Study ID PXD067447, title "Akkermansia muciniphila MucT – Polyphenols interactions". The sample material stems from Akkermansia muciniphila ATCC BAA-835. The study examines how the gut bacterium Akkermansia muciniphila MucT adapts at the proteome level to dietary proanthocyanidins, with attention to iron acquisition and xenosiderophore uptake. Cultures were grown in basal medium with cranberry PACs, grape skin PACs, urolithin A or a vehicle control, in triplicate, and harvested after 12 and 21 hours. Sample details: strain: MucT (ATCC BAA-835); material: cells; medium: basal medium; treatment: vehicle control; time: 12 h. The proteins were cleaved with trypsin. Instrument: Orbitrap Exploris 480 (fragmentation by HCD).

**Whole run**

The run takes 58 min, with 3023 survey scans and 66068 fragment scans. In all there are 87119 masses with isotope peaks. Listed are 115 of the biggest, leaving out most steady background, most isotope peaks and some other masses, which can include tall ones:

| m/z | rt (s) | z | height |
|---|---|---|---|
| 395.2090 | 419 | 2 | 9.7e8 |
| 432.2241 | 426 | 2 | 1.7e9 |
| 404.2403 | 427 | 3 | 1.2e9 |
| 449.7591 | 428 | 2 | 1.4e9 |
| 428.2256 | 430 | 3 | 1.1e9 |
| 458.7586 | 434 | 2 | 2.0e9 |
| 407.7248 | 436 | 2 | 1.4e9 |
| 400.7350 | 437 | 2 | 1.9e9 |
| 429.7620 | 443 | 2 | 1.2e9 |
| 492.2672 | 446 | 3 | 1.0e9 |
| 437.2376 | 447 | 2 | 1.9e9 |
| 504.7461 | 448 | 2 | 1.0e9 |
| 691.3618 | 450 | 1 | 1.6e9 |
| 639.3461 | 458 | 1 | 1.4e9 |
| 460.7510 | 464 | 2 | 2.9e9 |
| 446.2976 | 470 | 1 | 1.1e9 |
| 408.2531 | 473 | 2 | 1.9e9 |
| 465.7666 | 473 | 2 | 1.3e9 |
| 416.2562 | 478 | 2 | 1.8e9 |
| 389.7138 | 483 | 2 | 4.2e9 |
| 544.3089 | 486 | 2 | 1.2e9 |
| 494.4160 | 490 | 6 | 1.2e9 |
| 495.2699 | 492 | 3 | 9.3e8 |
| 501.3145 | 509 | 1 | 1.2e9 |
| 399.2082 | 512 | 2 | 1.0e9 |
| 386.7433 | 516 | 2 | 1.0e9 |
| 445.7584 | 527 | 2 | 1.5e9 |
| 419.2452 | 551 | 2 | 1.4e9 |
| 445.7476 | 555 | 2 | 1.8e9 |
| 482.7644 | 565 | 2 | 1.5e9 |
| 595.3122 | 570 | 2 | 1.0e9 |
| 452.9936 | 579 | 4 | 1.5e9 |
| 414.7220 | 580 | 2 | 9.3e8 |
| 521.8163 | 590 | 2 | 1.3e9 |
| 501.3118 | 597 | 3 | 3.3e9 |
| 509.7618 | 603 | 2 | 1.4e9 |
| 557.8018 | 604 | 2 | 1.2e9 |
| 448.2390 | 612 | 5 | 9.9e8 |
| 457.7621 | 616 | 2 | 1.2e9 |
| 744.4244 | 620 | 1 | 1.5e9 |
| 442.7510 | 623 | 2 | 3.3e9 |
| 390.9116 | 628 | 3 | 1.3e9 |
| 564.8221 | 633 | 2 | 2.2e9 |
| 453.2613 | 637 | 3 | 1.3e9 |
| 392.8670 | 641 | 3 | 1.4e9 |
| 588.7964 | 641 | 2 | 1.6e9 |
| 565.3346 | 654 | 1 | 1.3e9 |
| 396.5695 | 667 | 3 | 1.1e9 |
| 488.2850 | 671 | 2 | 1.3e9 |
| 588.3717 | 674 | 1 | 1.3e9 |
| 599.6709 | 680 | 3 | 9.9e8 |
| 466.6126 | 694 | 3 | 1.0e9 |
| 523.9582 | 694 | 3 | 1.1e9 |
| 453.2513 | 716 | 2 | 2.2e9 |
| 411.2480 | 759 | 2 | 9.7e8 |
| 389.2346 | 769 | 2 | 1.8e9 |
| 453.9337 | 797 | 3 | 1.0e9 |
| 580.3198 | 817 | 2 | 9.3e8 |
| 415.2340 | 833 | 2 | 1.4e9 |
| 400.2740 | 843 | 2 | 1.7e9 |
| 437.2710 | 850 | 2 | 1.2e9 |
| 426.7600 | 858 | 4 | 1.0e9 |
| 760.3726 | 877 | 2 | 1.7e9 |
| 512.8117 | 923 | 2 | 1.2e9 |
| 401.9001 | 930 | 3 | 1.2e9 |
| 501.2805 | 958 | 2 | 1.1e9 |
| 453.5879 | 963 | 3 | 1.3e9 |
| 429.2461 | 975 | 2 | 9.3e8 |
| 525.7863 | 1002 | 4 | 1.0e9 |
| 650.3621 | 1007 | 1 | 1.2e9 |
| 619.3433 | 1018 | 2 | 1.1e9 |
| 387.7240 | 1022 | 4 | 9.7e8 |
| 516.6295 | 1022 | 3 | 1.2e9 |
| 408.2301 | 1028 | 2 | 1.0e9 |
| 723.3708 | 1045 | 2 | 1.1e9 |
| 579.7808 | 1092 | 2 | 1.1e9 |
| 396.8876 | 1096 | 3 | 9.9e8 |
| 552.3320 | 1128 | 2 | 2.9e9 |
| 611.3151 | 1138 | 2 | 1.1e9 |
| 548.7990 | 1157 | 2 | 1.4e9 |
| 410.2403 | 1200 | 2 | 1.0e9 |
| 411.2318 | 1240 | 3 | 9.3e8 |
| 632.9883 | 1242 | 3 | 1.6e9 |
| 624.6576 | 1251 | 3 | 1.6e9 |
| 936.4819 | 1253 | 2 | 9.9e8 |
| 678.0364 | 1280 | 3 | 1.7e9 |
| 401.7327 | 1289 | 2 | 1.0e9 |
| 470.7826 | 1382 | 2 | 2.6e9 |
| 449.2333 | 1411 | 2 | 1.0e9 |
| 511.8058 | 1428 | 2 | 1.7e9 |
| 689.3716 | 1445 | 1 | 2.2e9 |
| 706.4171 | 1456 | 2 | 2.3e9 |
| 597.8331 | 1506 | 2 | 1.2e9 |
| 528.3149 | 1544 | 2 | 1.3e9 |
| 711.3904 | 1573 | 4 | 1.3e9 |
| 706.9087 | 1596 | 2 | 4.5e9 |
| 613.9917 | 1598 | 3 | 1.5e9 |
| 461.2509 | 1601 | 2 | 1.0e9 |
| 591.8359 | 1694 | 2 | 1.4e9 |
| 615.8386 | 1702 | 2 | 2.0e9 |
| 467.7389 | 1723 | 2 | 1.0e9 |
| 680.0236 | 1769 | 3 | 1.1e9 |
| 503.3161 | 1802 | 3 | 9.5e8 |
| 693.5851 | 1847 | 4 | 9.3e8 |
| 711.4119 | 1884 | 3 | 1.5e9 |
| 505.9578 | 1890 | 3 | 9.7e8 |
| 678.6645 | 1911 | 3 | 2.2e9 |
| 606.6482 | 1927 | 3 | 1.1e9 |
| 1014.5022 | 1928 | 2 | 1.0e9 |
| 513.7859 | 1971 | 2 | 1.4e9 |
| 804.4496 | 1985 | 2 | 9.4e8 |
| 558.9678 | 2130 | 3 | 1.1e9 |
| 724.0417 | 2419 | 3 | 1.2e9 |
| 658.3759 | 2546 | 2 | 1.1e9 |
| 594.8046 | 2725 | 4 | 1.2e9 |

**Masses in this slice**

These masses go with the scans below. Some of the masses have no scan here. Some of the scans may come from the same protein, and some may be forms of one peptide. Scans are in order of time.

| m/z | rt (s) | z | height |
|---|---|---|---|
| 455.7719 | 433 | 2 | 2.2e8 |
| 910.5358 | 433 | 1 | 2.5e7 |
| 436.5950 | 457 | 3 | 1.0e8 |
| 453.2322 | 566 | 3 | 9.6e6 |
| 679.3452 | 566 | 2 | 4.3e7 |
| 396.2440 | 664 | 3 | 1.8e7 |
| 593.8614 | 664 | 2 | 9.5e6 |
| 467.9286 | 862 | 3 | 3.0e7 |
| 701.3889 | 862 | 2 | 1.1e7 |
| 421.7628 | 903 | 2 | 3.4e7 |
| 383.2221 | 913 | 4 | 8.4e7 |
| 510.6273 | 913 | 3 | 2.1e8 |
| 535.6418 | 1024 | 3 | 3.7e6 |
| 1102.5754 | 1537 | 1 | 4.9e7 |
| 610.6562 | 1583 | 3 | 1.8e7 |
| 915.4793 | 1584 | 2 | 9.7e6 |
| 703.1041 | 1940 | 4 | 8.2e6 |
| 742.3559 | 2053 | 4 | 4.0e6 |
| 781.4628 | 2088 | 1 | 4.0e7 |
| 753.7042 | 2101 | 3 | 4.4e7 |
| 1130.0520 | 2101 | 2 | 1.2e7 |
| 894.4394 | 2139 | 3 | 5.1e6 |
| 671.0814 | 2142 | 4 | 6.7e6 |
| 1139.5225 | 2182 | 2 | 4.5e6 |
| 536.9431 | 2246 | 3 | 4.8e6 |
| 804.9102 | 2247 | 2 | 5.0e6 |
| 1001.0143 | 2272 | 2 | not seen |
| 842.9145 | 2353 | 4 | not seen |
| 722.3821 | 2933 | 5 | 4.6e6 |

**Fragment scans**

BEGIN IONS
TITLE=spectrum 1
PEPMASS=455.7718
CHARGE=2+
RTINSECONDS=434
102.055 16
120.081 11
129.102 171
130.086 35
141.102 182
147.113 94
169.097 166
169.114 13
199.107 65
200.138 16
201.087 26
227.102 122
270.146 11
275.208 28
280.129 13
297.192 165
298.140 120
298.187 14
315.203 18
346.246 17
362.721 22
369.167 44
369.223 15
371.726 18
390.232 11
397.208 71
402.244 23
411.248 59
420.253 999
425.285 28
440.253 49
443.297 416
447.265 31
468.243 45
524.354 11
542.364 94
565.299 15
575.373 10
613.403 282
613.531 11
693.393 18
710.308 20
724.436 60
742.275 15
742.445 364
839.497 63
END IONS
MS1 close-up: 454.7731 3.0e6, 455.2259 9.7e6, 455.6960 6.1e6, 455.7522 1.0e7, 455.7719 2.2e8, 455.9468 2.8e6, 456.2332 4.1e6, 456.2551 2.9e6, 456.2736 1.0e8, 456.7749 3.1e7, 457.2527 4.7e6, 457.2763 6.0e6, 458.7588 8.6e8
Matches:
* APEAVPAKK (confidence 99%)
Protein: RNA polymerase sigma factor SigA (sigA, B2UM02)
Labelled peaks: {"420.25": "y8++", "443.30": "y4", "742.45": "y7", "613.40": "y6", "141.10": "a2", "129.10": "y1-H2O", "169.10": "b2", "297.19": "internal PAK", "227.10": "internal PE", "298.14": "b3", "542.36": "y5", "147.11": "y1", "397.21": "internal PEAV", "199.11": "internal PE-CO", "839.50": "y8", "724.44": "y7-H2O", "411.25": "y8-H2O++", "440.25": "a5", "468.24": "b5", "130.09": "y1-NH3", "275.21": "y2", "425.29": "y4-H2O", "201.09": "internal EA", "362.72": "y7-H2O++", "371.73": "y7++", "346.25": "y3", "102.06": "Imm-E", "200.14": "internal AK", "565.30": "b6", "280.13": "b3-H2O", "270.15": "a3"}

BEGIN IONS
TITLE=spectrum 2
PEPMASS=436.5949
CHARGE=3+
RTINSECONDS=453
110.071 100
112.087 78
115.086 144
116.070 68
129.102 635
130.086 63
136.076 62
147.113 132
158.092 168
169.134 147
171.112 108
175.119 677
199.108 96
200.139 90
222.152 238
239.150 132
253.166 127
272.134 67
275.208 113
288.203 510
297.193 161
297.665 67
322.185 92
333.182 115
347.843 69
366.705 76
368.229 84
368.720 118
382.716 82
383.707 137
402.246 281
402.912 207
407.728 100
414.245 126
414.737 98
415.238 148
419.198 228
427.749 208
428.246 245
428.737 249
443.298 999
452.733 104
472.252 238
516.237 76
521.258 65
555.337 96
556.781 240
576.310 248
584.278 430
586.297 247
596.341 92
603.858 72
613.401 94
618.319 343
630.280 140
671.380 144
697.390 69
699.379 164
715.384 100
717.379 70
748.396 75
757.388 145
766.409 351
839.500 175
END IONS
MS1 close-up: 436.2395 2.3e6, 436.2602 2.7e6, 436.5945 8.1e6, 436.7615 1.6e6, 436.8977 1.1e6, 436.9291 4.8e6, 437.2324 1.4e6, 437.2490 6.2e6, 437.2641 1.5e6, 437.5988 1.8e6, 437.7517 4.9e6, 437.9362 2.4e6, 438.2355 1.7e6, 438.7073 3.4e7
Relative to scan 1, the neutral mass is about 397.23 Da heavier. Shared peaks include that scan's y1, y2, y4, y6 and y8.
Matches:
* TPAKAPEAVPAKK (confidence 99%)
Protein: RNA polymerase sigma factor SigA (sigA, B2UM02)
Labelled peaks: {"443.30": "y4", "129.10": "y1-H2O", "766.41": "b8", "222.15": "y4++", "402.91": "y12+++", "839.50": "y8", "297.19": "internal PAK", "383.71": "b8++", "147.11": "y1", "275.21": "y2", "171.11": "a2", "555.34": "y11++", "199.11": "b2", "613.40": "y6", "368.23": "internal PAKA", "748.40": "b8-H2O", "603.86": "y12++", "130.09": "y1-NH3"}

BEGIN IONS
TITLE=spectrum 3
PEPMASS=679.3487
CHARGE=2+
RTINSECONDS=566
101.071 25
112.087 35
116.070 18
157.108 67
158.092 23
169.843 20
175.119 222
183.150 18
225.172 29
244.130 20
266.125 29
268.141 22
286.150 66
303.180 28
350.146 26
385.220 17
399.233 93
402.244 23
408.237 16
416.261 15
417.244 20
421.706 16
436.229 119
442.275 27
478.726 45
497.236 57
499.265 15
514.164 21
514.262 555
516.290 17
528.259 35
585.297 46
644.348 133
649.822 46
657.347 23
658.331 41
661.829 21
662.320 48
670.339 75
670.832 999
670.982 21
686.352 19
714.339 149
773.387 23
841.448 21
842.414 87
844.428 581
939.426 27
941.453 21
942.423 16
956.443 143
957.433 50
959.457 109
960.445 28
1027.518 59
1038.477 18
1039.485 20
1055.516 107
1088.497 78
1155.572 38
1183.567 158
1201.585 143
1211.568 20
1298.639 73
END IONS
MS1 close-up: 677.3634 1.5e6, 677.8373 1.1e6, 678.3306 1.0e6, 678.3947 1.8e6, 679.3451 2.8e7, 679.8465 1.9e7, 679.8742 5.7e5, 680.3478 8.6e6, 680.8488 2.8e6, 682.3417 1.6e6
Matches:
* RIEDAEQNVQR (confidence 99%)
Protein: RNA polymerase sigma factor SigA (sigA, B2UM02)
Labelled peaks: {"670.83": "precursor-NH3++", "844.43": "y7", "514.26": "b4", "175.12": "y1", "1183.57": "b10", "714.34": "b6", "956.44": "b8", "1201.59": "y10", "644.35": "y5", "959.46": "y8", "1055.52": "b9", "399.23": "b3", "842.41": "b7", "1088.50": "y9", "670.34": "precursor-H2O++", "157.11": "y1-H2O", "286.15": "y2-NH3", "1027.52": "a9", "497.24": "b4-NH3", "585.30": "b5", "478.73": "b8++", "1155.57": "a10", "112.09": "Imm-R-NH3", "528.26": "b9++", "303.18": "y2", "939.43": "b8-NH3", "101.07": "Imm-Q", "773.39": "y6", "402.24": "y3", "158.09": "y1-NH3", "941.45": "y8-H2O", "1039.49": "b9-NH3 isotope", "1038.48": "b9-NH3", "516.29": "y4", "385.22": "y3-NH3", "421.71": "b7++", "942.42": "y8-NH3", "499.27": "y4-NH3"}

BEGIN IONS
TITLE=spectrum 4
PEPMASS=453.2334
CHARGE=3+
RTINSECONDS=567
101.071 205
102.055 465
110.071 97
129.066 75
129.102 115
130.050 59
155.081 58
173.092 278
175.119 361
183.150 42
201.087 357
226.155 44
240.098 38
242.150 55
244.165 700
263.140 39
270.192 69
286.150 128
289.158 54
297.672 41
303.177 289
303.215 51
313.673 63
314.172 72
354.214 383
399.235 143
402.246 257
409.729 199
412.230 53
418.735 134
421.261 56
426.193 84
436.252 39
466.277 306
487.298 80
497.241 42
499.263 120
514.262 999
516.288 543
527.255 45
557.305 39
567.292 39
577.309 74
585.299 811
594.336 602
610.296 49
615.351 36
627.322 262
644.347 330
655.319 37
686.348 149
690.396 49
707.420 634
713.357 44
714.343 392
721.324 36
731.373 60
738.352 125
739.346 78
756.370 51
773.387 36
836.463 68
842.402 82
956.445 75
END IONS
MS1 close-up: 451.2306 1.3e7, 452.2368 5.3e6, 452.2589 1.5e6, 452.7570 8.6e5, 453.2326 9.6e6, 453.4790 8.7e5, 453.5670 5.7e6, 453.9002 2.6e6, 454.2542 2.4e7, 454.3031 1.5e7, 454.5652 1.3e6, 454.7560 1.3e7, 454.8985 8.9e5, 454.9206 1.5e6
The same neutral mass as scan 3, in a different charge state and at about the same time. Recurring here: scan 3's b7, b8, y1, y2, y3, y4, y5 and y6.
Matches:
* RIEDAEQNVQR (confidence 99%)
Protein: RNA polymerase sigma factor SigA (sigA, B2UM02)
Labelled peaks: {"514.26": "b4", "585.30": "b5", "516.29": "y4", "102.06": "Imm-E", "714.34": "b6", "175.12": "y1", "201.09": "internal AE", "644.35": "y5", "303.18": "y2", "173.09": "internal AE-CO", "627.32": "y5-NH3", "402.25": "y3", "101.07": "Imm-Q", "686.35": "a6", "399.24": "b3", "286.15": "y2-NH3", "499.26": "y4-NH3", "842.40": "b7", "956.45": "b8", "270.19": "b2", "756.37": "y6-NH3", "567.29": "b5-H2O", "557.31": "a5", "773.39": "y6"}

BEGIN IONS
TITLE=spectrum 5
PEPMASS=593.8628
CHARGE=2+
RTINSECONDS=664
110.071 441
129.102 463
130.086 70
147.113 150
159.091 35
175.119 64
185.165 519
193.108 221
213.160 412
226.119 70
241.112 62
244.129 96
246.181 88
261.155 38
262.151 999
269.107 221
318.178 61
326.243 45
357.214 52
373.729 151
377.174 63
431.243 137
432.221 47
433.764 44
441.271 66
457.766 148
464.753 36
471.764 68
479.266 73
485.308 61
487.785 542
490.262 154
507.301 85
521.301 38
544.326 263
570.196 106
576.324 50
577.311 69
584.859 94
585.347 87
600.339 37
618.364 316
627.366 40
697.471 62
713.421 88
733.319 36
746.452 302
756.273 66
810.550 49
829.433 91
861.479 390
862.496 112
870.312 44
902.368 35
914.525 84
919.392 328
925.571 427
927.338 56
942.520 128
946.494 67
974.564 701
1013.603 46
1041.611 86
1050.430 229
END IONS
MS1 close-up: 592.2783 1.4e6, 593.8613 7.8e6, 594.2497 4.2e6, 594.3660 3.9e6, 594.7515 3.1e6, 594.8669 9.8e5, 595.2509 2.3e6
Matches:
* VILDKKIDSR (confidence 99%)
Protein: RNA polymerase sigma factor SigA (sigA, B2UM02)
Labelled peaks: {"262.15": "y2", "974.56": "y8", "487.79": "y8++", "185.17": "a2", "925.57": "b8", "213.16": "b2", "861.48": "y7", "746.45": "y6", "544.33": "y9++", "490.26": "y4", "373.73": "y6++", "431.24": "y7++", "244.13": "internal DK", "584.86": "precursor-H2O++", "585.35": "precursor-NH3++", "441.27": "b4", "175.12": "y1", "377.17": "y3", "485.31": "internal LDKK", "357.21": "internal LDK", "810.55": "b7", "326.24": "b3"}
Probable co-eluting peptide: HMGEDWNGNK, 2+, precursor 594.25. Ions: y1 147.11, y2 261.16, b2 269.11, y3 318.18, y4 432.22, b5 570.20, b6 756.27, y8 919.39, b8 927.34, y9 1050.43

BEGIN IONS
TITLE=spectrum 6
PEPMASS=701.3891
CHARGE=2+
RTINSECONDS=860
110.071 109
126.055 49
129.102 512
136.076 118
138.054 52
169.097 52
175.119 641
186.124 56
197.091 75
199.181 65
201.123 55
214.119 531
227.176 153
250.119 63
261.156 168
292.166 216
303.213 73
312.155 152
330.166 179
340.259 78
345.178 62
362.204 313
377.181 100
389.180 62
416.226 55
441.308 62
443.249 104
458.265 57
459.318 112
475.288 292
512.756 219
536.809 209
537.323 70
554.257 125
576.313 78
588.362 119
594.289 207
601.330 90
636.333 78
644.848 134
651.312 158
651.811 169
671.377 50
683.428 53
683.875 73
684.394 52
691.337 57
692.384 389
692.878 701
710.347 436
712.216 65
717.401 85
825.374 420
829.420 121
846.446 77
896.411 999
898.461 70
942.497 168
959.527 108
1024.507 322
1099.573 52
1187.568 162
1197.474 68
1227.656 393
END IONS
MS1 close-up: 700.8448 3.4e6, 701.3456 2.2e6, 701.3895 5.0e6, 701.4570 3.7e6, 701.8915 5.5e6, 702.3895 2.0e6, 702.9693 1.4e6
Matches:
* LSEILEEERKR (confidence 99%)
Protein: RNA polymerase sigma factor SigA (sigA, B2UM02)
Labelled peaks: {"692.88": "precursor-NH3++", "175.12": "y1", "1227.66": "b10", "692.38": "precursor-H2O++", "536.81": "y8++", "330.17": "b3", "942.50": "y7-NH3", "312.16": "b3-H2O", "644.85": "y10++", "829.42": "y6-NH3", "588.36": "y4", "459.32": "y3", "959.53": "y7", "443.25": "b4", "601.33": "y9++", "717.40": "y5", "636.33": "y10-NH3++", "846.45": "y6", "303.21": "y2", "201.12": "b2", "1099.57": "b9"}
Probable co-eluting peptide: VNYKADGVTYDR, 2+, precursor 700.84. Ions: b2 214.12, b3 377.18, y4 554.26, b5 576.31, b6 691.34, y6 710.35, y7 825.37, y8 896.41, y9 1024.51, y10 1187.57

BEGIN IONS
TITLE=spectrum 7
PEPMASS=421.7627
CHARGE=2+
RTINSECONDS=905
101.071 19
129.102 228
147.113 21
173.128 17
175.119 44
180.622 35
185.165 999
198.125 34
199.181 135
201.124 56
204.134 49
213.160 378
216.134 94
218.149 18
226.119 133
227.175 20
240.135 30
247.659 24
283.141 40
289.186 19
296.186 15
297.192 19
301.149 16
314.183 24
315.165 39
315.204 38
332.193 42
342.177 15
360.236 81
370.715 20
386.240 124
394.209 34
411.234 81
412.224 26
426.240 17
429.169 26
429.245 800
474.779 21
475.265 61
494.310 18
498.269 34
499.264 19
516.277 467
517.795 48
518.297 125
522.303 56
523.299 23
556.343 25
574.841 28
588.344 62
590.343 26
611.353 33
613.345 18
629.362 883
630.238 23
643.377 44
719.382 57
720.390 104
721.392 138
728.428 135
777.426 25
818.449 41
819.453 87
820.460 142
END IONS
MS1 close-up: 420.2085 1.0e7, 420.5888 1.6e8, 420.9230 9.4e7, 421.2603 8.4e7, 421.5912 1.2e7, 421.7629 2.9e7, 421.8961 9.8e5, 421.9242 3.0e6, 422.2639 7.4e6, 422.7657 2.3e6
Matches:
* LVISPQGK at M+1 (confidence 90%)
Protein: Hyalurononglucosaminidase (Amuc_0052, B2ULA9)
Labelled peaks: {"185.17": "a2", "629.36": "y6", "429.25": "y4", "516.28": "y5", "213.16": "b2", "129.10": "y1-H2O", "728.43": "y7", "226.12": "internal PQ", "411.23": "y4-H2O", "201.12": "internal IS", "204.13": "y2", "332.19": "y3", "283.14": "internal PQG", "315.17": "y3-NH3", "198.13": "internal PQ-CO", "498.27": "y5-H2O", "611.35": "y6-H2O", "314.18": "y3-H2O", "147.11": "y1", "101.07": "Imm-Q", "173.13": "internal IS-CO"}
Probable co-eluting peptide: LISKVMLDGKR, 3+, precursor 420.59. Ions: y1 175.12, b2 227.18, y3 360.24, y4 475.27, y5 588.34, y6 719.38

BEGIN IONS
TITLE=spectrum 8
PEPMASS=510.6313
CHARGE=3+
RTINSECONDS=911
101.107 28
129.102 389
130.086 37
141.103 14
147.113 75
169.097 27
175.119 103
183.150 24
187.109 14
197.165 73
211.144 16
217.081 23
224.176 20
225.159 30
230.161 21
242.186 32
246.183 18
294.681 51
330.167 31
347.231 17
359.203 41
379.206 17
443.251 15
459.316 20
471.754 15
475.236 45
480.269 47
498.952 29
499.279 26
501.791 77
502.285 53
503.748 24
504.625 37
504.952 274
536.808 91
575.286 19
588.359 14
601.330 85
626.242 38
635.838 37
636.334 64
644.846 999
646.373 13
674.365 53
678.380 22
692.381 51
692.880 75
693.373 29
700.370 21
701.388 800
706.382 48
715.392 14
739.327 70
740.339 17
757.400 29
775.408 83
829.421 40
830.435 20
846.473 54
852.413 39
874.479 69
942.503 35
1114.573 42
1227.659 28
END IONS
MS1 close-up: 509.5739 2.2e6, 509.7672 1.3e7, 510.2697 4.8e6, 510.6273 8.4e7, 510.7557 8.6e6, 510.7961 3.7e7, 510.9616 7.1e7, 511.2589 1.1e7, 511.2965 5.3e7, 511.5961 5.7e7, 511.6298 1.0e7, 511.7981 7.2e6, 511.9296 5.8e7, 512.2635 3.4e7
Compared with scan 6, the neutral mass is about 128.11 Da heavier. Shared peaks include scan 6's y1, y3, y4, y8++, y9++ and y10++. Moved by the same mass: scan 6's b9 to 1227.66 (b10 here).
Matches:
* KLSEILEEERKR (confidence 90%)
Protein: RNA polymerase sigma factor SigA (sigA, B2UM02)
Labelled peaks: {"644.85": "y10++", "701.39": "y11++", "504.95": "precursor-NH3+++", "175.12": "y1", "536.81": "y8++", "601.33": "y9++", "692.88": "y11-NH3++", "636.33": "y10-NH3++", "692.38": "y11-H2O++", "294.68": "y4++", "480.27": "y7++", "359.20": "y5++", "829.42": "y6-NH3", "504.63": "precursor-H2O+++", "635.84": "y10-H2O++", "242.19": "b2", "330.17": "internal LSE", "225.16": "b2-NH3", "101.11": "a1", "1227.66": "b10", "217.08": "internal SE", "678.38": "b11++", "230.16": "y3++", "700.37": "y5-NH3", "224.18": "b2-H2O", "459.32": "y3", "443.25": "internal LSEI", "588.36": "y4"}
Probable co-eluting peptide: QRFLETVK, 2+, precursor 510.80. Ions: y1 147.11, y2 246.18, y3 347.23, b5 674.37, b6 775.41, b7 874.48

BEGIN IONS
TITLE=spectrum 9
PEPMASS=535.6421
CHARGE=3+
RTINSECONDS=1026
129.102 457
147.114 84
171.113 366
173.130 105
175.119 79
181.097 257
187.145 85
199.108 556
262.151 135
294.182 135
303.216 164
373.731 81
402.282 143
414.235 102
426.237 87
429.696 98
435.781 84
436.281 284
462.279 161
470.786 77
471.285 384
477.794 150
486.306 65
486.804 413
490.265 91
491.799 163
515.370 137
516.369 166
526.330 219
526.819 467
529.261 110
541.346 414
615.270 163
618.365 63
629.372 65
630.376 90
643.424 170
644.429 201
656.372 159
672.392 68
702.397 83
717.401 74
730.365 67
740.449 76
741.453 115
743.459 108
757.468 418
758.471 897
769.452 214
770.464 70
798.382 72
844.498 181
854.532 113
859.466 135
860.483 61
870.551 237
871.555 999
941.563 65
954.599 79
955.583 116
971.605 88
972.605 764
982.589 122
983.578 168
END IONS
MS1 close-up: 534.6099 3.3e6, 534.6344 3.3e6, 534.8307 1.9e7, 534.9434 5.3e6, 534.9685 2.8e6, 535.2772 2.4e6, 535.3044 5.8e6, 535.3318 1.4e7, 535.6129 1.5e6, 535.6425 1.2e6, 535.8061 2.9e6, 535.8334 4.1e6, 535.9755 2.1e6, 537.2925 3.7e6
Relative to scan 5, the neutral mass is about 418.19 Da heavier. Recurring here: that scan's y1, y2, y4 and y6++. Shifted by that mass: scan 5's b4 to 859.47 (b7 here).
Matches:
* FDRVILDKKIDSR (confidence 90%)
Protein: RNA polymerase sigma factor SigA (sigA, B2UM02)
Labelled peaks: {"262.15": "y2", "859.47": "b7", "490.27": "y4", "373.73": "y6++", "175.12": "y1", "672.39": "b11++", "618.37": "y5"}
Probable co-eluting peptide: PTINQLVRK, 2+, precursor 534.83. Ions: y1 147.11, b2 199.11, y2 303.22, y3 402.28, b4 426.24, y4 515.37, y5 643.42, y6 757.47, y7 870.55, y8 971.61

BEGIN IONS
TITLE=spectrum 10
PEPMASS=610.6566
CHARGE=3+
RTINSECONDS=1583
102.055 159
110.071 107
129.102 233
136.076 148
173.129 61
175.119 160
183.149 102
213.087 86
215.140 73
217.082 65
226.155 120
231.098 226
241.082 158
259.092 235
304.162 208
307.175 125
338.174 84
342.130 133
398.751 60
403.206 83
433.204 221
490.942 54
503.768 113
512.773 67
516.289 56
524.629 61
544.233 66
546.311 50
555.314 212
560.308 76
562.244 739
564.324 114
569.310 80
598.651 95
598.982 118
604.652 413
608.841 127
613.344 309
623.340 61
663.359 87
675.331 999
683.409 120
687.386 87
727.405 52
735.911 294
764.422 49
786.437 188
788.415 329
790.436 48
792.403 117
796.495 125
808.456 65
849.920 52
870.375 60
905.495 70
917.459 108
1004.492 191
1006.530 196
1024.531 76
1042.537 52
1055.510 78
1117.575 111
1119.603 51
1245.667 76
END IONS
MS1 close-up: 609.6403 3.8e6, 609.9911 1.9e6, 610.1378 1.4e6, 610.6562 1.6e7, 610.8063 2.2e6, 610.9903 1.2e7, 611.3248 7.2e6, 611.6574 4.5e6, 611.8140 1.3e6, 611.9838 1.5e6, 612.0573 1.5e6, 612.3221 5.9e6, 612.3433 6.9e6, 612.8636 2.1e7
Matches:
* EETPKKLSEILEEER (confidence 99%)
Protein: RNA polymerase sigma factor SigA (sigA, B2UM02)
Labelled peaks: {"675.33": "y5", "562.24": "y4", "604.65": "precursor-H2O+++", "788.42": "y6", "735.91": "y12++", "259.09": "b2", "231.10": "a2", "433.20": "y3", "304.16": "y2", "1004.49": "y8", "786.44": "y13++", "175.12": "y1", "102.06": "a1", "241.08": "b2-H2O", "342.13": "b3-H2O", "683.41": "internal PKKLSE", "226.16": "internal PK", "1117.58": "y9", "917.46": "y7", "687.39": "y11++", "569.31": "b10-H2O++", "1024.53": "b9-H2O", "1245.67": "y10", "512.77": "b9-H2O++", "544.23": "y4-H2O", "808.46": "b7-H2O", "217.08": "internal SE", "623.34": "y10++", "524.63": "y13+++", "490.94": "y12+++", "727.41": "y12-NH3++", "1042.54": "b9"}

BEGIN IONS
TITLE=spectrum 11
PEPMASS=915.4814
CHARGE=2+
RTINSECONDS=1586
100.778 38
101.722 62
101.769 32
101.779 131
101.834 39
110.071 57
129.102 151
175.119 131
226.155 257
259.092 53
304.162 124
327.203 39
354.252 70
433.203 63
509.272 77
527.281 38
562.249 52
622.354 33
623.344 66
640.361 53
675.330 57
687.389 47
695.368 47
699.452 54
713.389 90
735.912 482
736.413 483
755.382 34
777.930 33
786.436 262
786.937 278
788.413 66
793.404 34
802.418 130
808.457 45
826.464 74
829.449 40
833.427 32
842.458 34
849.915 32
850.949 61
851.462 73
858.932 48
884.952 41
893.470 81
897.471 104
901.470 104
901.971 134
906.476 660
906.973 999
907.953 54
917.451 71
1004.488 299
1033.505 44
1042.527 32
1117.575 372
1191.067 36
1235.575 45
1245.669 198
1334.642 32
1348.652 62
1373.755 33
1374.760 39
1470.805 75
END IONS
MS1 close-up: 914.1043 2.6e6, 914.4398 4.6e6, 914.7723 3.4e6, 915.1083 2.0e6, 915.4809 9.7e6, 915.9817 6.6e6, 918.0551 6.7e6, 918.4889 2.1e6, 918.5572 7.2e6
The same neutral mass as scan 10, at another charge and at about the same time. Shared peaks include scan 10's y7, y8, y9, y10, y10++, y11++, y12++ and y13++.
Matches:
* EETPKKLSEILEEER (confidence 99%)
Protein: RNA polymerase sigma factor SigA (sigA, B2UM02)
Labelled peaks: {"906.97": "precursor-NH3++", "906.48": "precursor-H2O++", "736.41": "y12++ isotope", "735.91": "y12++", "1117.58": "y9", "1004.49": "y8", "786.94": "y13++ isotope", "786.44": "y13++", "226.16": "internal PK", "1245.67": "y10", "175.12": "y1", "304.16": "y2", "713.39": "b6", "1470.81": "y12", "826.46": "b7", "917.45": "y7", "354.25": "internal PKK", "788.41": "y6", "623.34": "y10++", "433.20": "y3", "850.95": "y14++", "675.33": "y5", "259.09": "b2", "562.25": "y4", "687.39": "y11++", "695.37": "b6-H2O", "808.46": "b7-H2O", "327.20": "internal TPK", "1374.76": "y11 isotope", "755.38": "b13-NH3++", "1373.76": "y11", "777.93": "y13-NH3++", "1042.53": "b9"}

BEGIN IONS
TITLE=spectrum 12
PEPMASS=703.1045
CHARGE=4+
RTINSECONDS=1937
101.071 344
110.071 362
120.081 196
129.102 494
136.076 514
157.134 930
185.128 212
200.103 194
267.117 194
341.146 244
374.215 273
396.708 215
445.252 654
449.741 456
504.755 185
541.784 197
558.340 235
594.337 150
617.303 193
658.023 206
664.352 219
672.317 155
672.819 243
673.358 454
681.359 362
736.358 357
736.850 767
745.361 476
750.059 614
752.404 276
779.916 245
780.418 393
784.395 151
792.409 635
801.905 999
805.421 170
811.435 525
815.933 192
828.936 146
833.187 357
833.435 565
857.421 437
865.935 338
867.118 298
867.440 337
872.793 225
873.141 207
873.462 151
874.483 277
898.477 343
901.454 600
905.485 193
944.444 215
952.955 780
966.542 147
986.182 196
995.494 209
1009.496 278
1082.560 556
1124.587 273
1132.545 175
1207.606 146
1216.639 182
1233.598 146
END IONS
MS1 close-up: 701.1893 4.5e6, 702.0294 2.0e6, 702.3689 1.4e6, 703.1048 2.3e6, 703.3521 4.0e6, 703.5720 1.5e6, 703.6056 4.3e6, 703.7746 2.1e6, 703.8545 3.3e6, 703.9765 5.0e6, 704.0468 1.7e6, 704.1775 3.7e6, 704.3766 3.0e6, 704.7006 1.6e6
Matches:
* YMKGLAQLCAQIQQTHQDASGSFRK (confidence 99%)
Protein: RNA polymerase sigma factor SigA (sigA, B2UM02)
Labelled peaks: {"801.91": "y14++", "157.13": "internal LA-CO", "952.96": "y17++", "736.85": "y13-NH3++", "792.41": "b7", "901.45": "y16++", "136.08": "Imm-Y", "129.10": "y1-H2O", "745.36": "y13++", "857.42": "y15-NH3++", "110.07": "Imm-H", "736.36": "y13-H2O++", "101.07": "Imm-Q", "865.94": "y15++", "867.44": "y8", "1009.50": "y18++", "752.40": "y7", "672.82": "y12-NH3++", "664.35": "b6", "396.71": "b7++", "944.44": "y17-NH3++", "185.13": "internal LA", "995.49": "y9", "120.08": "Imm-F", "200.10": "internal AQ", "267.12": "a2", "617.30": "y11++", "905.49": "b8", "504.76": "b9++", "1132.55": "y10", "594.34": "y5", "1207.61": "b11", "1233.60": "y11"}

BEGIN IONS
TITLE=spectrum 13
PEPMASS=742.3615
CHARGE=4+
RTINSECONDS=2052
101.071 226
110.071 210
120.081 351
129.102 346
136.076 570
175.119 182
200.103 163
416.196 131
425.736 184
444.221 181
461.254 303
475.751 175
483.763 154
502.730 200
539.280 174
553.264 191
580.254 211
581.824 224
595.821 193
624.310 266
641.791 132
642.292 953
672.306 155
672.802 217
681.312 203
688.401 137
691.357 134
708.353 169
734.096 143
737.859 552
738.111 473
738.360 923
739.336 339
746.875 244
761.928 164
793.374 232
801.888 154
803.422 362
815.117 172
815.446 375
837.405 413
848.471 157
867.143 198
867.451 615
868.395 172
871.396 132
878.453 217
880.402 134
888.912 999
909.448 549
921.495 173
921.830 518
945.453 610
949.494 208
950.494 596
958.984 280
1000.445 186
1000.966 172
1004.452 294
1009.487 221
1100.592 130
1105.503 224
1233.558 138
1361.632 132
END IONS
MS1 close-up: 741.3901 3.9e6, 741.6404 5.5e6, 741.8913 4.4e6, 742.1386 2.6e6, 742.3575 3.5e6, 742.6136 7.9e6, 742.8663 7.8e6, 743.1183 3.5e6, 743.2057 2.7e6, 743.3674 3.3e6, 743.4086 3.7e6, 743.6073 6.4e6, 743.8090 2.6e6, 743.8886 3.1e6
Matches:
* ERYMKGLAQLCAQIQQTHQDASGSFR (confidence 90%)
Protein: RNA polymerase sigma factor SigA (sigA, B2UM02)
Labelled peaks: {"888.91": "y16++", "738.36": "b13-NH3++", "867.45": "b15++", "945.45": "y17++", "136.08": "Imm-Y", "737.86": "y13++", "738.11": "precursor-NH3++++", "837.41": "y15++", "803.42": "b14++", "120.08": "Imm-F", "739.34": "y7", "1004.45": "y9", "624.31": "y6", "746.88": "b13++", "793.37": "y14-NH3++", "101.07": "Imm-Q", "1105.50": "y10", "1009.49": "y18++", "672.80": "y12-NH3++", "878.45": "b7", "580.25": "b4", "110.07": "Imm-H", "949.49": "b8", "681.31": "y12++", "502.73": "y9++", "595.82": "b10++", "553.26": "y5", "175.12": "y1", "539.28": "b9++", "921.50": "a8", "1000.97": "y18-NH3++", "708.35": "b5", "200.10": "internal AQ", "672.31": "y12-H2O++", "801.89": "y14++", "1233.56": "y11", "880.40": "y16-NH3++", "1361.63": "y12", "416.20": "internal AQLC"}

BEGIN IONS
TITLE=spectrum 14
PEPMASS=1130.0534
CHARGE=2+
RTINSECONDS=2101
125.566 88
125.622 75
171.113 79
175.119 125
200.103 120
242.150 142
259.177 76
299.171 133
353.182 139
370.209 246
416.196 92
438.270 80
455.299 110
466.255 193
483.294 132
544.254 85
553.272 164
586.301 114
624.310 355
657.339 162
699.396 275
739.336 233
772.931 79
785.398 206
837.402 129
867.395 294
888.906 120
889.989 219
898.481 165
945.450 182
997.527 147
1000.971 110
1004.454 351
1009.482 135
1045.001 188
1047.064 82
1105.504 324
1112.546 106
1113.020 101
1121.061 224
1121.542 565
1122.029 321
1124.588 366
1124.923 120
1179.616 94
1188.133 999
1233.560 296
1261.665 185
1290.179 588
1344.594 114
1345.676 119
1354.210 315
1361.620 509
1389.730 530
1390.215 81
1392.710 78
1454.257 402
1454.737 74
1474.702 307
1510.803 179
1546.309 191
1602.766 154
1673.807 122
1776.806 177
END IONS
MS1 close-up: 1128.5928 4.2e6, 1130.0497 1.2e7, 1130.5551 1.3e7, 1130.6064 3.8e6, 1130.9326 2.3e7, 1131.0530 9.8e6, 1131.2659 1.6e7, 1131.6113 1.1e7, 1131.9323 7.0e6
Compared with scan 13, this peptide measures about 707.32 Da lighter. The peaks in common include scan 13's y9, y10, y11, y12, y15++, y16++, y17++ and y18++.
Matches:
* GLAQLCAQIQQTHQDASGSFR (confidence 99%)
Protein: RNA polymerase sigma factor SigA (sigA, B2UM02)
Labelled peaks: {"1121.54": "precursor-NH3++", "1361.62": "y12", "624.31": "y6", "1004.45": "y9", "1105.50": "y10", "1474.70": "y13", "1233.56": "y11", "867.40": "y8", "370.21": "b4", "739.34": "y7", "785.40": "b8", "1045.00": "y19++", "945.45": "y17++", "1776.81": "y16", "898.48": "b9", "553.27": "y5", "657.34": "b7", "1602.77": "y14", "242.15": "b3", "353.18": "b4-NH3", "1009.48": "y18++", "483.29": "b5", "837.40": "y15++", "175.12": "y1", "1673.81": "y15", "200.10": "internal AQ", "888.91": "y16++", "586.30": "b6", "1344.59": "y12-NH3", "1000.97": "y18-NH3++", "455.30": "a5", "416.20": "internal AQLC", "544.25": "y10-H2O++", "171.11": "b2", "1392.71": "b13"}

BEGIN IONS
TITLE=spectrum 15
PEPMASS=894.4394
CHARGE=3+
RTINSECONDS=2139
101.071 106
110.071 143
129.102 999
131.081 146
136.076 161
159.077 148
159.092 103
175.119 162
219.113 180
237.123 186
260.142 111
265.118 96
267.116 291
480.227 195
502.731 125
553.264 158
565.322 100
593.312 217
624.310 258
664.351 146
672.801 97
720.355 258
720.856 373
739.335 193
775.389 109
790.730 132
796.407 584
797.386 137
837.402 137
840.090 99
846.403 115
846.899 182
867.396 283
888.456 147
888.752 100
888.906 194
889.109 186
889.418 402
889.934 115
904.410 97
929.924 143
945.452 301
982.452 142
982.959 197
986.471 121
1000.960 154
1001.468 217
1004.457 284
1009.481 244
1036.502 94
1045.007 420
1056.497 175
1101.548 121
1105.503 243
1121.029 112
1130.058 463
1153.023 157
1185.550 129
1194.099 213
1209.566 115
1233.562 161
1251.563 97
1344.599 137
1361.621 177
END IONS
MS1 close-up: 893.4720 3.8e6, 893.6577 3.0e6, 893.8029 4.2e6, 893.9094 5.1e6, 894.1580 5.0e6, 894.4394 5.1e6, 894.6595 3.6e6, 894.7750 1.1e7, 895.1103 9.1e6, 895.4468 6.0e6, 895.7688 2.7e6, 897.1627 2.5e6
Against scan 12, this peptide measures about 128.09 Da lighter. Shared peaks include scan 12's b6. Shifted by that mass: that scan's y7 to 624.31 (y6 here), y8 to 739.34 (y7 here), y9 to 867.40 (y8 here), y10 to 1004.46 (y9 here), y11 to 1105.50 (y10 here).
Matches:
* YMKGLAQLCAQIQQTHQDASGSFR (confidence 99%)
Protein: RNA polymerase sigma factor SigA (sigA, B2UM02)
Labelled peaks: {"796.41": "y22+++", "1130.06": "y21++", "1045.01": "y19++", "945.45": "y17++", "267.12": "a2", "1004.46": "y9", "867.40": "y8", "624.31": "y6", "1009.48": "y18++", "1105.50": "y10", "1001.47": "y18-NH3++ isotope", "593.31": "b5", "1194.10": "y22++", "480.23": "b4", "888.91": "y16++", "739.34": "y7", "1361.62": "y12", "1056.50": "b19-NH3++", "175.12": "y1", "1233.56": "y11", "136.08": "Imm-Y", "1000.96": "y18-NH3++", "159.08": "internal AS", "888.46": "b8-NH3", "664.35": "b6", "131.08": "internal AS-CO", "110.07": "Imm-H", "837.40": "y15++", "1344.60": "y12-NH3", "502.73": "y9++", "1101.55": "y20++", "260.14": "internal MK", "775.39": "b7-NH3", "101.07": "Imm-Q", "888.75": "precursor-NH3+++", "672.80": "y12-NH3++"}

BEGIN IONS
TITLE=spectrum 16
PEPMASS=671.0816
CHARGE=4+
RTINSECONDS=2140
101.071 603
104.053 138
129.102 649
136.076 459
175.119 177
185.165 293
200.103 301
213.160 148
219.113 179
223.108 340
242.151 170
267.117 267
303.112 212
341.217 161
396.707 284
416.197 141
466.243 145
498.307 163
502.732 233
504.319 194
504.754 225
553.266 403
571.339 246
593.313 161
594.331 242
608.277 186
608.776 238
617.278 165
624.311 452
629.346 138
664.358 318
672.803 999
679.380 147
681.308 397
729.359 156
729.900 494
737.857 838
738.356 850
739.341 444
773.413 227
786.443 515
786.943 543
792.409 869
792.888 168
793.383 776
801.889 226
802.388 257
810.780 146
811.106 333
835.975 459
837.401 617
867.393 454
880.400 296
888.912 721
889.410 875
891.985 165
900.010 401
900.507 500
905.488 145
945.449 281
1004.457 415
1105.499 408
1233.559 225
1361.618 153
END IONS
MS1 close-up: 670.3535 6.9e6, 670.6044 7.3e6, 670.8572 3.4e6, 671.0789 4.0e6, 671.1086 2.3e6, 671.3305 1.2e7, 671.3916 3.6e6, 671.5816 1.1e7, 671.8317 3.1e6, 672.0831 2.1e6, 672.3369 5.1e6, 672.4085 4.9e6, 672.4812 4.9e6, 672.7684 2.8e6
The same neutral mass as scan 15, at another charge and at about the same time. Shared peaks include that scan's y9, y9++, y10, y11, y12, y15++, y16++ and y17++.
Matches:
* YMKGLAQLCAQIQQTHQDASGSFR (confidence 99%)
Protein: RNA polymerase sigma factor SigA (sigA, B2UM02)
Labelled peaks: {"672.80": "y12-NH3++", "889.41": "y16++ isotope", "792.41": "b7", "738.36": "y13++ isotope", "737.86": "y13++", "793.38": "y14-NH3++", "888.91": "y16++", "837.40": "y15++", "101.07": "Imm-Q", "136.08": "Imm-Y", "867.39": "y8", "624.31": "y6", "739.34": "y7", "1004.46": "y9", "1105.50": "y10", "553.27": "y5", "681.31": "y12++", "664.36": "b6", "200.10": "internal AQ", "880.40": "y16-NH3++", "396.71": "b7++", "945.45": "y17++", "267.12": "a2", "802.39": "y14++ isotope", "608.78": "y11-NH3++", "502.73": "y9++", "801.89": "y14++", "504.75": "b9++", "1233.56": "y11", "303.11": "internal CAQ", "608.28": "y11-H2O++", "175.12": "y1", "242.15": "internal QL", "792.89": "y14-H2O++", "617.28": "y11++", "593.31": "b5", "1361.62": "y12", "905.49": "b8", "466.24": "y4", "416.20": "internal AQLC", "104.05": "Imm-M"}

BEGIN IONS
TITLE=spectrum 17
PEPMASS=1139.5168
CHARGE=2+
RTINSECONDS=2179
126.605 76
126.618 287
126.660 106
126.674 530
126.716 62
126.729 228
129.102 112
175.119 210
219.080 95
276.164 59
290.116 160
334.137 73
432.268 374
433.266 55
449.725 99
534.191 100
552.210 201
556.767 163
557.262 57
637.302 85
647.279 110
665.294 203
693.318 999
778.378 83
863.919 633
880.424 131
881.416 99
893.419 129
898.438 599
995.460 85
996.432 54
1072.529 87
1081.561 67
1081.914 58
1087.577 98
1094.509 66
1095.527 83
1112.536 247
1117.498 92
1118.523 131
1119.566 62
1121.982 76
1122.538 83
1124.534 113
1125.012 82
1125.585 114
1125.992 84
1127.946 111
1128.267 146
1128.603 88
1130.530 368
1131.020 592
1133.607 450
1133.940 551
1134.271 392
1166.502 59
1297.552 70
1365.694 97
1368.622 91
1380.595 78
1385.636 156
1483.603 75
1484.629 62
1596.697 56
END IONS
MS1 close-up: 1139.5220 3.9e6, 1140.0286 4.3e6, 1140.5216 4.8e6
Matches:
* SMAFDIIDASDVDSYTDRTR (confidence 99%)
Protein: RNA polymerase sigma factor SigA (sigA, B2UM02)
Labelled peaks: {"693.32": "y12++", "863.92": "y15++", "898.44": "y7", "1131.02": "precursor-NH3++", "432.27": "y3", "1130.53": "precursor-H2O++", "1112.54": "y9", "175.12": "y1", "665.29": "b6", "552.21": "b5", "290.12": "b3", "1385.64": "y12", "880.42": "y7-H2O", "893.42": "b8", "647.28": "b6-H2O", "881.42": "y7-NH3", "219.08": "b2", "1368.62": "y12-NH3", "637.30": "a6", "995.46": "y8-H2O", "778.38": "b7", "1380.60": "b13", "1483.60": "y13-NH3", "334.14": "internal AFD", "1297.55": "y11-NH3", "1094.51": "y9-H2O", "1166.50": "b11", "276.16": "y2", "1596.70": "y14-NH3", "996.43": "y8-NH3"}

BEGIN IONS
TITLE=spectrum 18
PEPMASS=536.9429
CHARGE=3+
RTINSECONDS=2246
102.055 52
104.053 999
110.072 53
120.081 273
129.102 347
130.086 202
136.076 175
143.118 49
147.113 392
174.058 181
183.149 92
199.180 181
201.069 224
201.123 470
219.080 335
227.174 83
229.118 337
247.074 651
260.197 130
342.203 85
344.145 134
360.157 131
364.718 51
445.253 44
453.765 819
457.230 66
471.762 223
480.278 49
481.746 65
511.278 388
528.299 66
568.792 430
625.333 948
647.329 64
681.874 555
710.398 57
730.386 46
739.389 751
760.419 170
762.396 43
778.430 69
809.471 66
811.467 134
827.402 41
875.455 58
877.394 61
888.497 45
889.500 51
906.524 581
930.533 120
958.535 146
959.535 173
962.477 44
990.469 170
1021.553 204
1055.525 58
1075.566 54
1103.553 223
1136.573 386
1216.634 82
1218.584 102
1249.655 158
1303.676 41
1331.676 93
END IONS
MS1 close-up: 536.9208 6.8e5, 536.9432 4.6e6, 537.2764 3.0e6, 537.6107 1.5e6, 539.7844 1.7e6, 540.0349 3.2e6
Matches:
* MDILDDPVRMYLK (confidence 99%)
Protein: RNA polymerase sigma factor SigA (sigA, B2UM02)
Labelled peaks: {"104.05": "Imm-M", "625.33": "y10++", "453.77": "y7++", "739.39": "y12++", "247.07": "b2", "906.52": "y7", "681.87": "y11++", "201.12": "internal DI-CO", "568.79": "y9++", "147.11": "y1", "511.28": "y8++", "1136.57": "y9", "129.10": "y1-H2O", "229.12": "internal DI", "219.08": "a2", "1021.55": "y8", "130.09": "y1-NH3", "199.18": "internal IL-CO", "136.08": "Imm-Y", "760.42": "internal PVRMYL", "1249.66": "y10", "344.15": "internal LDD", "360.16": "b3", "260.20": "y2", "342.20": "internal DIL", "227.17": "internal IL", "809.47": "y6", "457.23": "internal DILD", "647.33": "internal PVRMY", "1055.53": "b9", "710.40": "y5", "889.50": "y7-NH3", "730.39": "y12-H2O++", "445.25": "y7-NH3++"}

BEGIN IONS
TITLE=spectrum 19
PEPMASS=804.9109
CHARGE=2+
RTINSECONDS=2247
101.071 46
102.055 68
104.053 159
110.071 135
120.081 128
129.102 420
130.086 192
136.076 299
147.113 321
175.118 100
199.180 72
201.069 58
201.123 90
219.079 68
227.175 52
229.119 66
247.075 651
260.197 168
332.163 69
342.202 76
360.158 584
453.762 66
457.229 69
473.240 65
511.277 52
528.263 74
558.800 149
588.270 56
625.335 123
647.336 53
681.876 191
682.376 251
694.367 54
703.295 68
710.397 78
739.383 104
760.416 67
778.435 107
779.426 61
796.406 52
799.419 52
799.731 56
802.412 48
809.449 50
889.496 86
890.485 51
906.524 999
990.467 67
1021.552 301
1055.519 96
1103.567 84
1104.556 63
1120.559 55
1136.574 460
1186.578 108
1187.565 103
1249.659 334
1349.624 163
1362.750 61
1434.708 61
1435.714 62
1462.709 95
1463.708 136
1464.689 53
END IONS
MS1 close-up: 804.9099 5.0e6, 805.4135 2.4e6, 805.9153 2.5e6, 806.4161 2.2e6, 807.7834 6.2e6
Same neutral mass as scan 18, in a different charge state and at about the same time. Recurring here: that scan's y7++, y8, y8++, y9, y10, y10++, y11++ and y12++.
Matches:
* MDILDDPVRMYLK (confidence 99%)
Protein: RNA polymerase sigma factor SigA (sigA, B2UM02)
Labelled peaks: {"906.52": "y7", "247.08": "b2", "360.16": "b3", "1136.57": "y9", "129.10": "y1-H2O", "1249.66": "y10", "147.11": "y1", "1021.55": "y8", "136.08": "Imm-Y", "682.38": "y11++ isotope", "130.09": "y1-NH3", "681.88": "y11++", "260.20": "y2", "1349.62": "b11", "104.05": "Imm-M", "1463.71": "b12 isotope", "625.34": "y10++", "739.38": "y12++", "1055.52": "b9", "1462.71": "b12", "201.12": "internal DI-CO", "889.50": "y7-NH3", "710.40": "y5", "342.20": "internal DIL", "528.26": "b9++", "199.18": "internal IL-CO", "332.16": "a3", "457.23": "internal DILD", "219.08": "a2", "703.30": "b6", "760.42": "internal PVRMYL", "453.76": "y7++", "229.12": "internal DI", "473.24": "b4", "1435.71": "a12 isotope", "1362.75": "y11", "1434.71": "a12", "588.27": "b5", "647.34": "internal PVRMY", "227.18": "internal IL", "511.28": "y8++"}

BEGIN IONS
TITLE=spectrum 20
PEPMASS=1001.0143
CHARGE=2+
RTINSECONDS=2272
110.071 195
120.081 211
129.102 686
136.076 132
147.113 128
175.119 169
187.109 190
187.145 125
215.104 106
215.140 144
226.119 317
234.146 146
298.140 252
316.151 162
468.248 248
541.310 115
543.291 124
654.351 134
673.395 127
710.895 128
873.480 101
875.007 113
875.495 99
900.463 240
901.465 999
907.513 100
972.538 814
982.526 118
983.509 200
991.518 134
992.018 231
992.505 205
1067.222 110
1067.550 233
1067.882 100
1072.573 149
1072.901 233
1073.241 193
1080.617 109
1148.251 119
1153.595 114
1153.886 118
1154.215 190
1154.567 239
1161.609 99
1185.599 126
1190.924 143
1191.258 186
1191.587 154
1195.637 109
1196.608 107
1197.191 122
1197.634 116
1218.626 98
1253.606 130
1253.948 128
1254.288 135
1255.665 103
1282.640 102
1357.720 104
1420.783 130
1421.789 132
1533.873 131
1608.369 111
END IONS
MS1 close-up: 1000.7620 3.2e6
Matches:
* [Gln->pyro-Glu]-QMGQVSLLTREEEVAISK (confidence 60%)
Protein: RNA polymerase sigma factor SigA (sigA, B2UM02), if the peptide is right
Labelled peaks: {"129.10": "y1-H2O", "992.02": "precursor-H2O++", "992.51": "precursor-NH3++", "234.15": "y2", "147.11": "y1", "1161.61": "y10"}

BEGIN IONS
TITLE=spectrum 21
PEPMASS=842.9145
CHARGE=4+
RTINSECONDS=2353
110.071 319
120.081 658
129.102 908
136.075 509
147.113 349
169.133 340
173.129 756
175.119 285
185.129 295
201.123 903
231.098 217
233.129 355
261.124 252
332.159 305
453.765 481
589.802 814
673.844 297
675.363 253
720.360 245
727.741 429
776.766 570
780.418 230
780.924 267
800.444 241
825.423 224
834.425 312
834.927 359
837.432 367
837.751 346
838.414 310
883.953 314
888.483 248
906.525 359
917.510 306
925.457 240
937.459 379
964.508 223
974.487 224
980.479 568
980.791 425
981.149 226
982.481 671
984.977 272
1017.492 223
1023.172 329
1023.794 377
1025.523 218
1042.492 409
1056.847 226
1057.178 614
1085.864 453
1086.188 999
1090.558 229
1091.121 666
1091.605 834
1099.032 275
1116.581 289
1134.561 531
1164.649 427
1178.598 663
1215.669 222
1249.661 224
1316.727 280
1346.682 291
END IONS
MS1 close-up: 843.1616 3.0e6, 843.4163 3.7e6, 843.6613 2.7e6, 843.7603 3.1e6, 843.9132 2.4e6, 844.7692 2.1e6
Against scan 19, this peptide measures about 1759.82 Da heavier. Recurring here: that scan's y1, y7, y7++ and y10.
Matches:
* ISTEEEDEEEKLEAKMDILDDPVRMYLK (confidence 90%)
Protein: RNA polymerase sigma factor SigA (sigA, B2UM02)
Labelled peaks: {"129.10": "y1-H2O", "201.12": "b2", "173.13": "a2", "1057.18": "y26+++ isotope", "136.08": "Imm-Y", "453.77": "y7++", "906.53": "y7", "147.11": "y1", "838.41": "precursor-H2O++++", "1056.85": "y26+++", "1249.66": "y10"}

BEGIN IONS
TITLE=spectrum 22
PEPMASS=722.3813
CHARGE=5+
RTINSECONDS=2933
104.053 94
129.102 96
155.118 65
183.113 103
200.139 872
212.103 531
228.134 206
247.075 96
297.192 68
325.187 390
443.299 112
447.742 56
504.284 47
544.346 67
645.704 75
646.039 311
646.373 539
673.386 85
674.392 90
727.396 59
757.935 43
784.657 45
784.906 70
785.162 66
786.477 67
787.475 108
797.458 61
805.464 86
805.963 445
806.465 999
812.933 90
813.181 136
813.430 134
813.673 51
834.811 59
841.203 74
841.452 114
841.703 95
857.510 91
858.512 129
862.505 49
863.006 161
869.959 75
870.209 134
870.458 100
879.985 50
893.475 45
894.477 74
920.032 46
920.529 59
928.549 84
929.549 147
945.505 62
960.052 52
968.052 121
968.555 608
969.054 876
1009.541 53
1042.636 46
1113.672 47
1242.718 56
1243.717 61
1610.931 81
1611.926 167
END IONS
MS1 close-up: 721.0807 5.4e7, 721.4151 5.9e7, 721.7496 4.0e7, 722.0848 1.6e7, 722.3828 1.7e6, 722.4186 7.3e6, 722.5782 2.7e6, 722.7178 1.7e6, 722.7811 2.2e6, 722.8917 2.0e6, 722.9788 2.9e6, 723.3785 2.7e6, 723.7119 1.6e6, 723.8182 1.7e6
Matches:
* MDILDDPVRMYLKQMGQVSLLTREEEVAISK (confidence 60%)
Protein: RNA polymerase sigma factor SigA (sigA, B2UM02), if the peptide is right
Labelled peaks: {"646.37": "y6", "129.10": "y1-H2O", "247.08": "b2", "104.05": "Imm-M", "945.51": "y17++", "1009.54": "y18++", "879.99": "y16++"}
Probable co-eluting peptide: NLPNIPGTIEALAALETPKAK, 3+, precursor 721.08. Ions: b2 228.13, b3 325.19, y4 443.30, y5 544.35, y6 673.39, y7 786.48, y8 857.51, y9 928.55

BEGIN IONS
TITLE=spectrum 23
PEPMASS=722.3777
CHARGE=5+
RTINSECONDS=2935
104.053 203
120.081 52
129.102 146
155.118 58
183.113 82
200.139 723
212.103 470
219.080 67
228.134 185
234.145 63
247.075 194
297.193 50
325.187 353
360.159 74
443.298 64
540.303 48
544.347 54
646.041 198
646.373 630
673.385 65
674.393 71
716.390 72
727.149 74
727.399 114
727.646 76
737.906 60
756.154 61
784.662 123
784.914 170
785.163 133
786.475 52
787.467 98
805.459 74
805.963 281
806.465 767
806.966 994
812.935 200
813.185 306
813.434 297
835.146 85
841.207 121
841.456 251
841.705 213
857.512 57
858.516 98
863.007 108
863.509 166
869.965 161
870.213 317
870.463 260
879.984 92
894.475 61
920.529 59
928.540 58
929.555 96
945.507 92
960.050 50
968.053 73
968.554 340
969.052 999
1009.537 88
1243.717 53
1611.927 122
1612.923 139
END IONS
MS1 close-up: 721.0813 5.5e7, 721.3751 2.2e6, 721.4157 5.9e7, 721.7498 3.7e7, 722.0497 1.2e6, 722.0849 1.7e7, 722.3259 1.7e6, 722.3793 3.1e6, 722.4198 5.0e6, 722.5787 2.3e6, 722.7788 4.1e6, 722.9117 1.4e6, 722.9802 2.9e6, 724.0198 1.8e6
Matches:
* MDILDDPVRMYLKQMGQVSLLTREEEVAISK (confidence 90%)
Protein: RNA polymerase sigma factor SigA (sigA, B2UM02)
Labelled peaks: {"646.37": "y6", "104.05": "Imm-M", "247.08": "b2", "129.10": "y1-H2O", "879.98": "y16++", "945.51": "y17++", "1009.54": "y18++", "360.16": "b3", "219.08": "a2", "234.15": "y2", "737.91": "y13++"}
Probable co-eluting peptide: NLPNIPGTIEALAALETPKAK, 3+, precursor 721.08. Ions: b2 228.13, b3 325.19, y4 443.30, y5 544.35, y6 673.39, y7 786.48, y8 857.51

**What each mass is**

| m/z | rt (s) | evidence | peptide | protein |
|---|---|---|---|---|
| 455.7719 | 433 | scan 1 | APEAVPAKK | sigA |
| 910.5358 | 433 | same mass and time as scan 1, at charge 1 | APEAVPAKK | sigA |
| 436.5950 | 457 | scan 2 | TPAKAPEAVPAKK | sigA |
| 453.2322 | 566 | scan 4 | RIEDAEQNVQR | sigA |
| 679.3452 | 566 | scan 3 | RIEDAEQNVQR | sigA |
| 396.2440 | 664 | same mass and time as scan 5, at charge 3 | VILDKKIDSR | sigA |
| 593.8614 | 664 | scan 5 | VILDKKIDSR | sigA |
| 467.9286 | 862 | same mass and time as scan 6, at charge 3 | LSEILEEERKR | sigA |
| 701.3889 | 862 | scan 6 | LSEILEEERKR | sigA |
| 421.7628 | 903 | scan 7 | LVISPQGK at M+1 | Hyalurononglucosaminidase (B2ULA9) |
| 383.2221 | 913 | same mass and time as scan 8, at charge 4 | KLSEILEEERKR | sigA |
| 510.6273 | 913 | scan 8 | KLSEILEEERKR | sigA |
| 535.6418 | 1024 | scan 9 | FDRVILDKKIDSR | sigA |
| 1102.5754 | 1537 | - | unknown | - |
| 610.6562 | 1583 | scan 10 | EETPKKLSEILEEER | sigA |
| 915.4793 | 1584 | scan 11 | EETPKKLSEILEEER | sigA |
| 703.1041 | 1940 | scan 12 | YMKGLAQLCAQIQQTHQDASGSFRK | sigA |
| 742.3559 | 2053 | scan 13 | ERYMKGLAQLCAQIQQTHQDASGSFR | sigA |
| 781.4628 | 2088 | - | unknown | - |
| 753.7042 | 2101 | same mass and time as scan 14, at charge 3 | GLAQLCAQIQQTHQDASGSFR | sigA |
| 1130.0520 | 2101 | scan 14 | GLAQLCAQIQQTHQDASGSFR | sigA |
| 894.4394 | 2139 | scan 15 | YMKGLAQLCAQIQQTHQDASGSFR | sigA |
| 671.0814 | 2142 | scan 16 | YMKGLAQLCAQIQQTHQDASGSFR | sigA |
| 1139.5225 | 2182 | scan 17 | SMAFDIIDASDVDSYTDRTR | sigA |
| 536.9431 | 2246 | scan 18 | MDILDDPVRMYLK | sigA |
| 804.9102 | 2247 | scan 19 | MDILDDPVRMYLK | sigA |
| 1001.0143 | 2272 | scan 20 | [Gln->pyro-Glu]-QMGQVSLLTREEEVAISK (uncertain) | sigA, if the peptide is right |
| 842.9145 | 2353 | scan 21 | ISTEEEDEEEKLEAKMDILDDPVRMYLK | sigA |
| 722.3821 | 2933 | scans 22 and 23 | MDILDDPVRMYLKQMGQVSLLTREEEVAISK | sigA |

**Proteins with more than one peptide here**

- Scans 1, 2, 3, 4, 5, 6, 8, 9, 10, 11, 12, 13, 14, 15, 16, 17, 18, 19, 21 and 23: 16 peptides of RNA polymerase sigma factor SigA (sigA, B2UM02). These scans cover residues 92-104, 126-142, 202-278 and 304-343 of its 688 residues. Scans 20 and 22 may belong here too.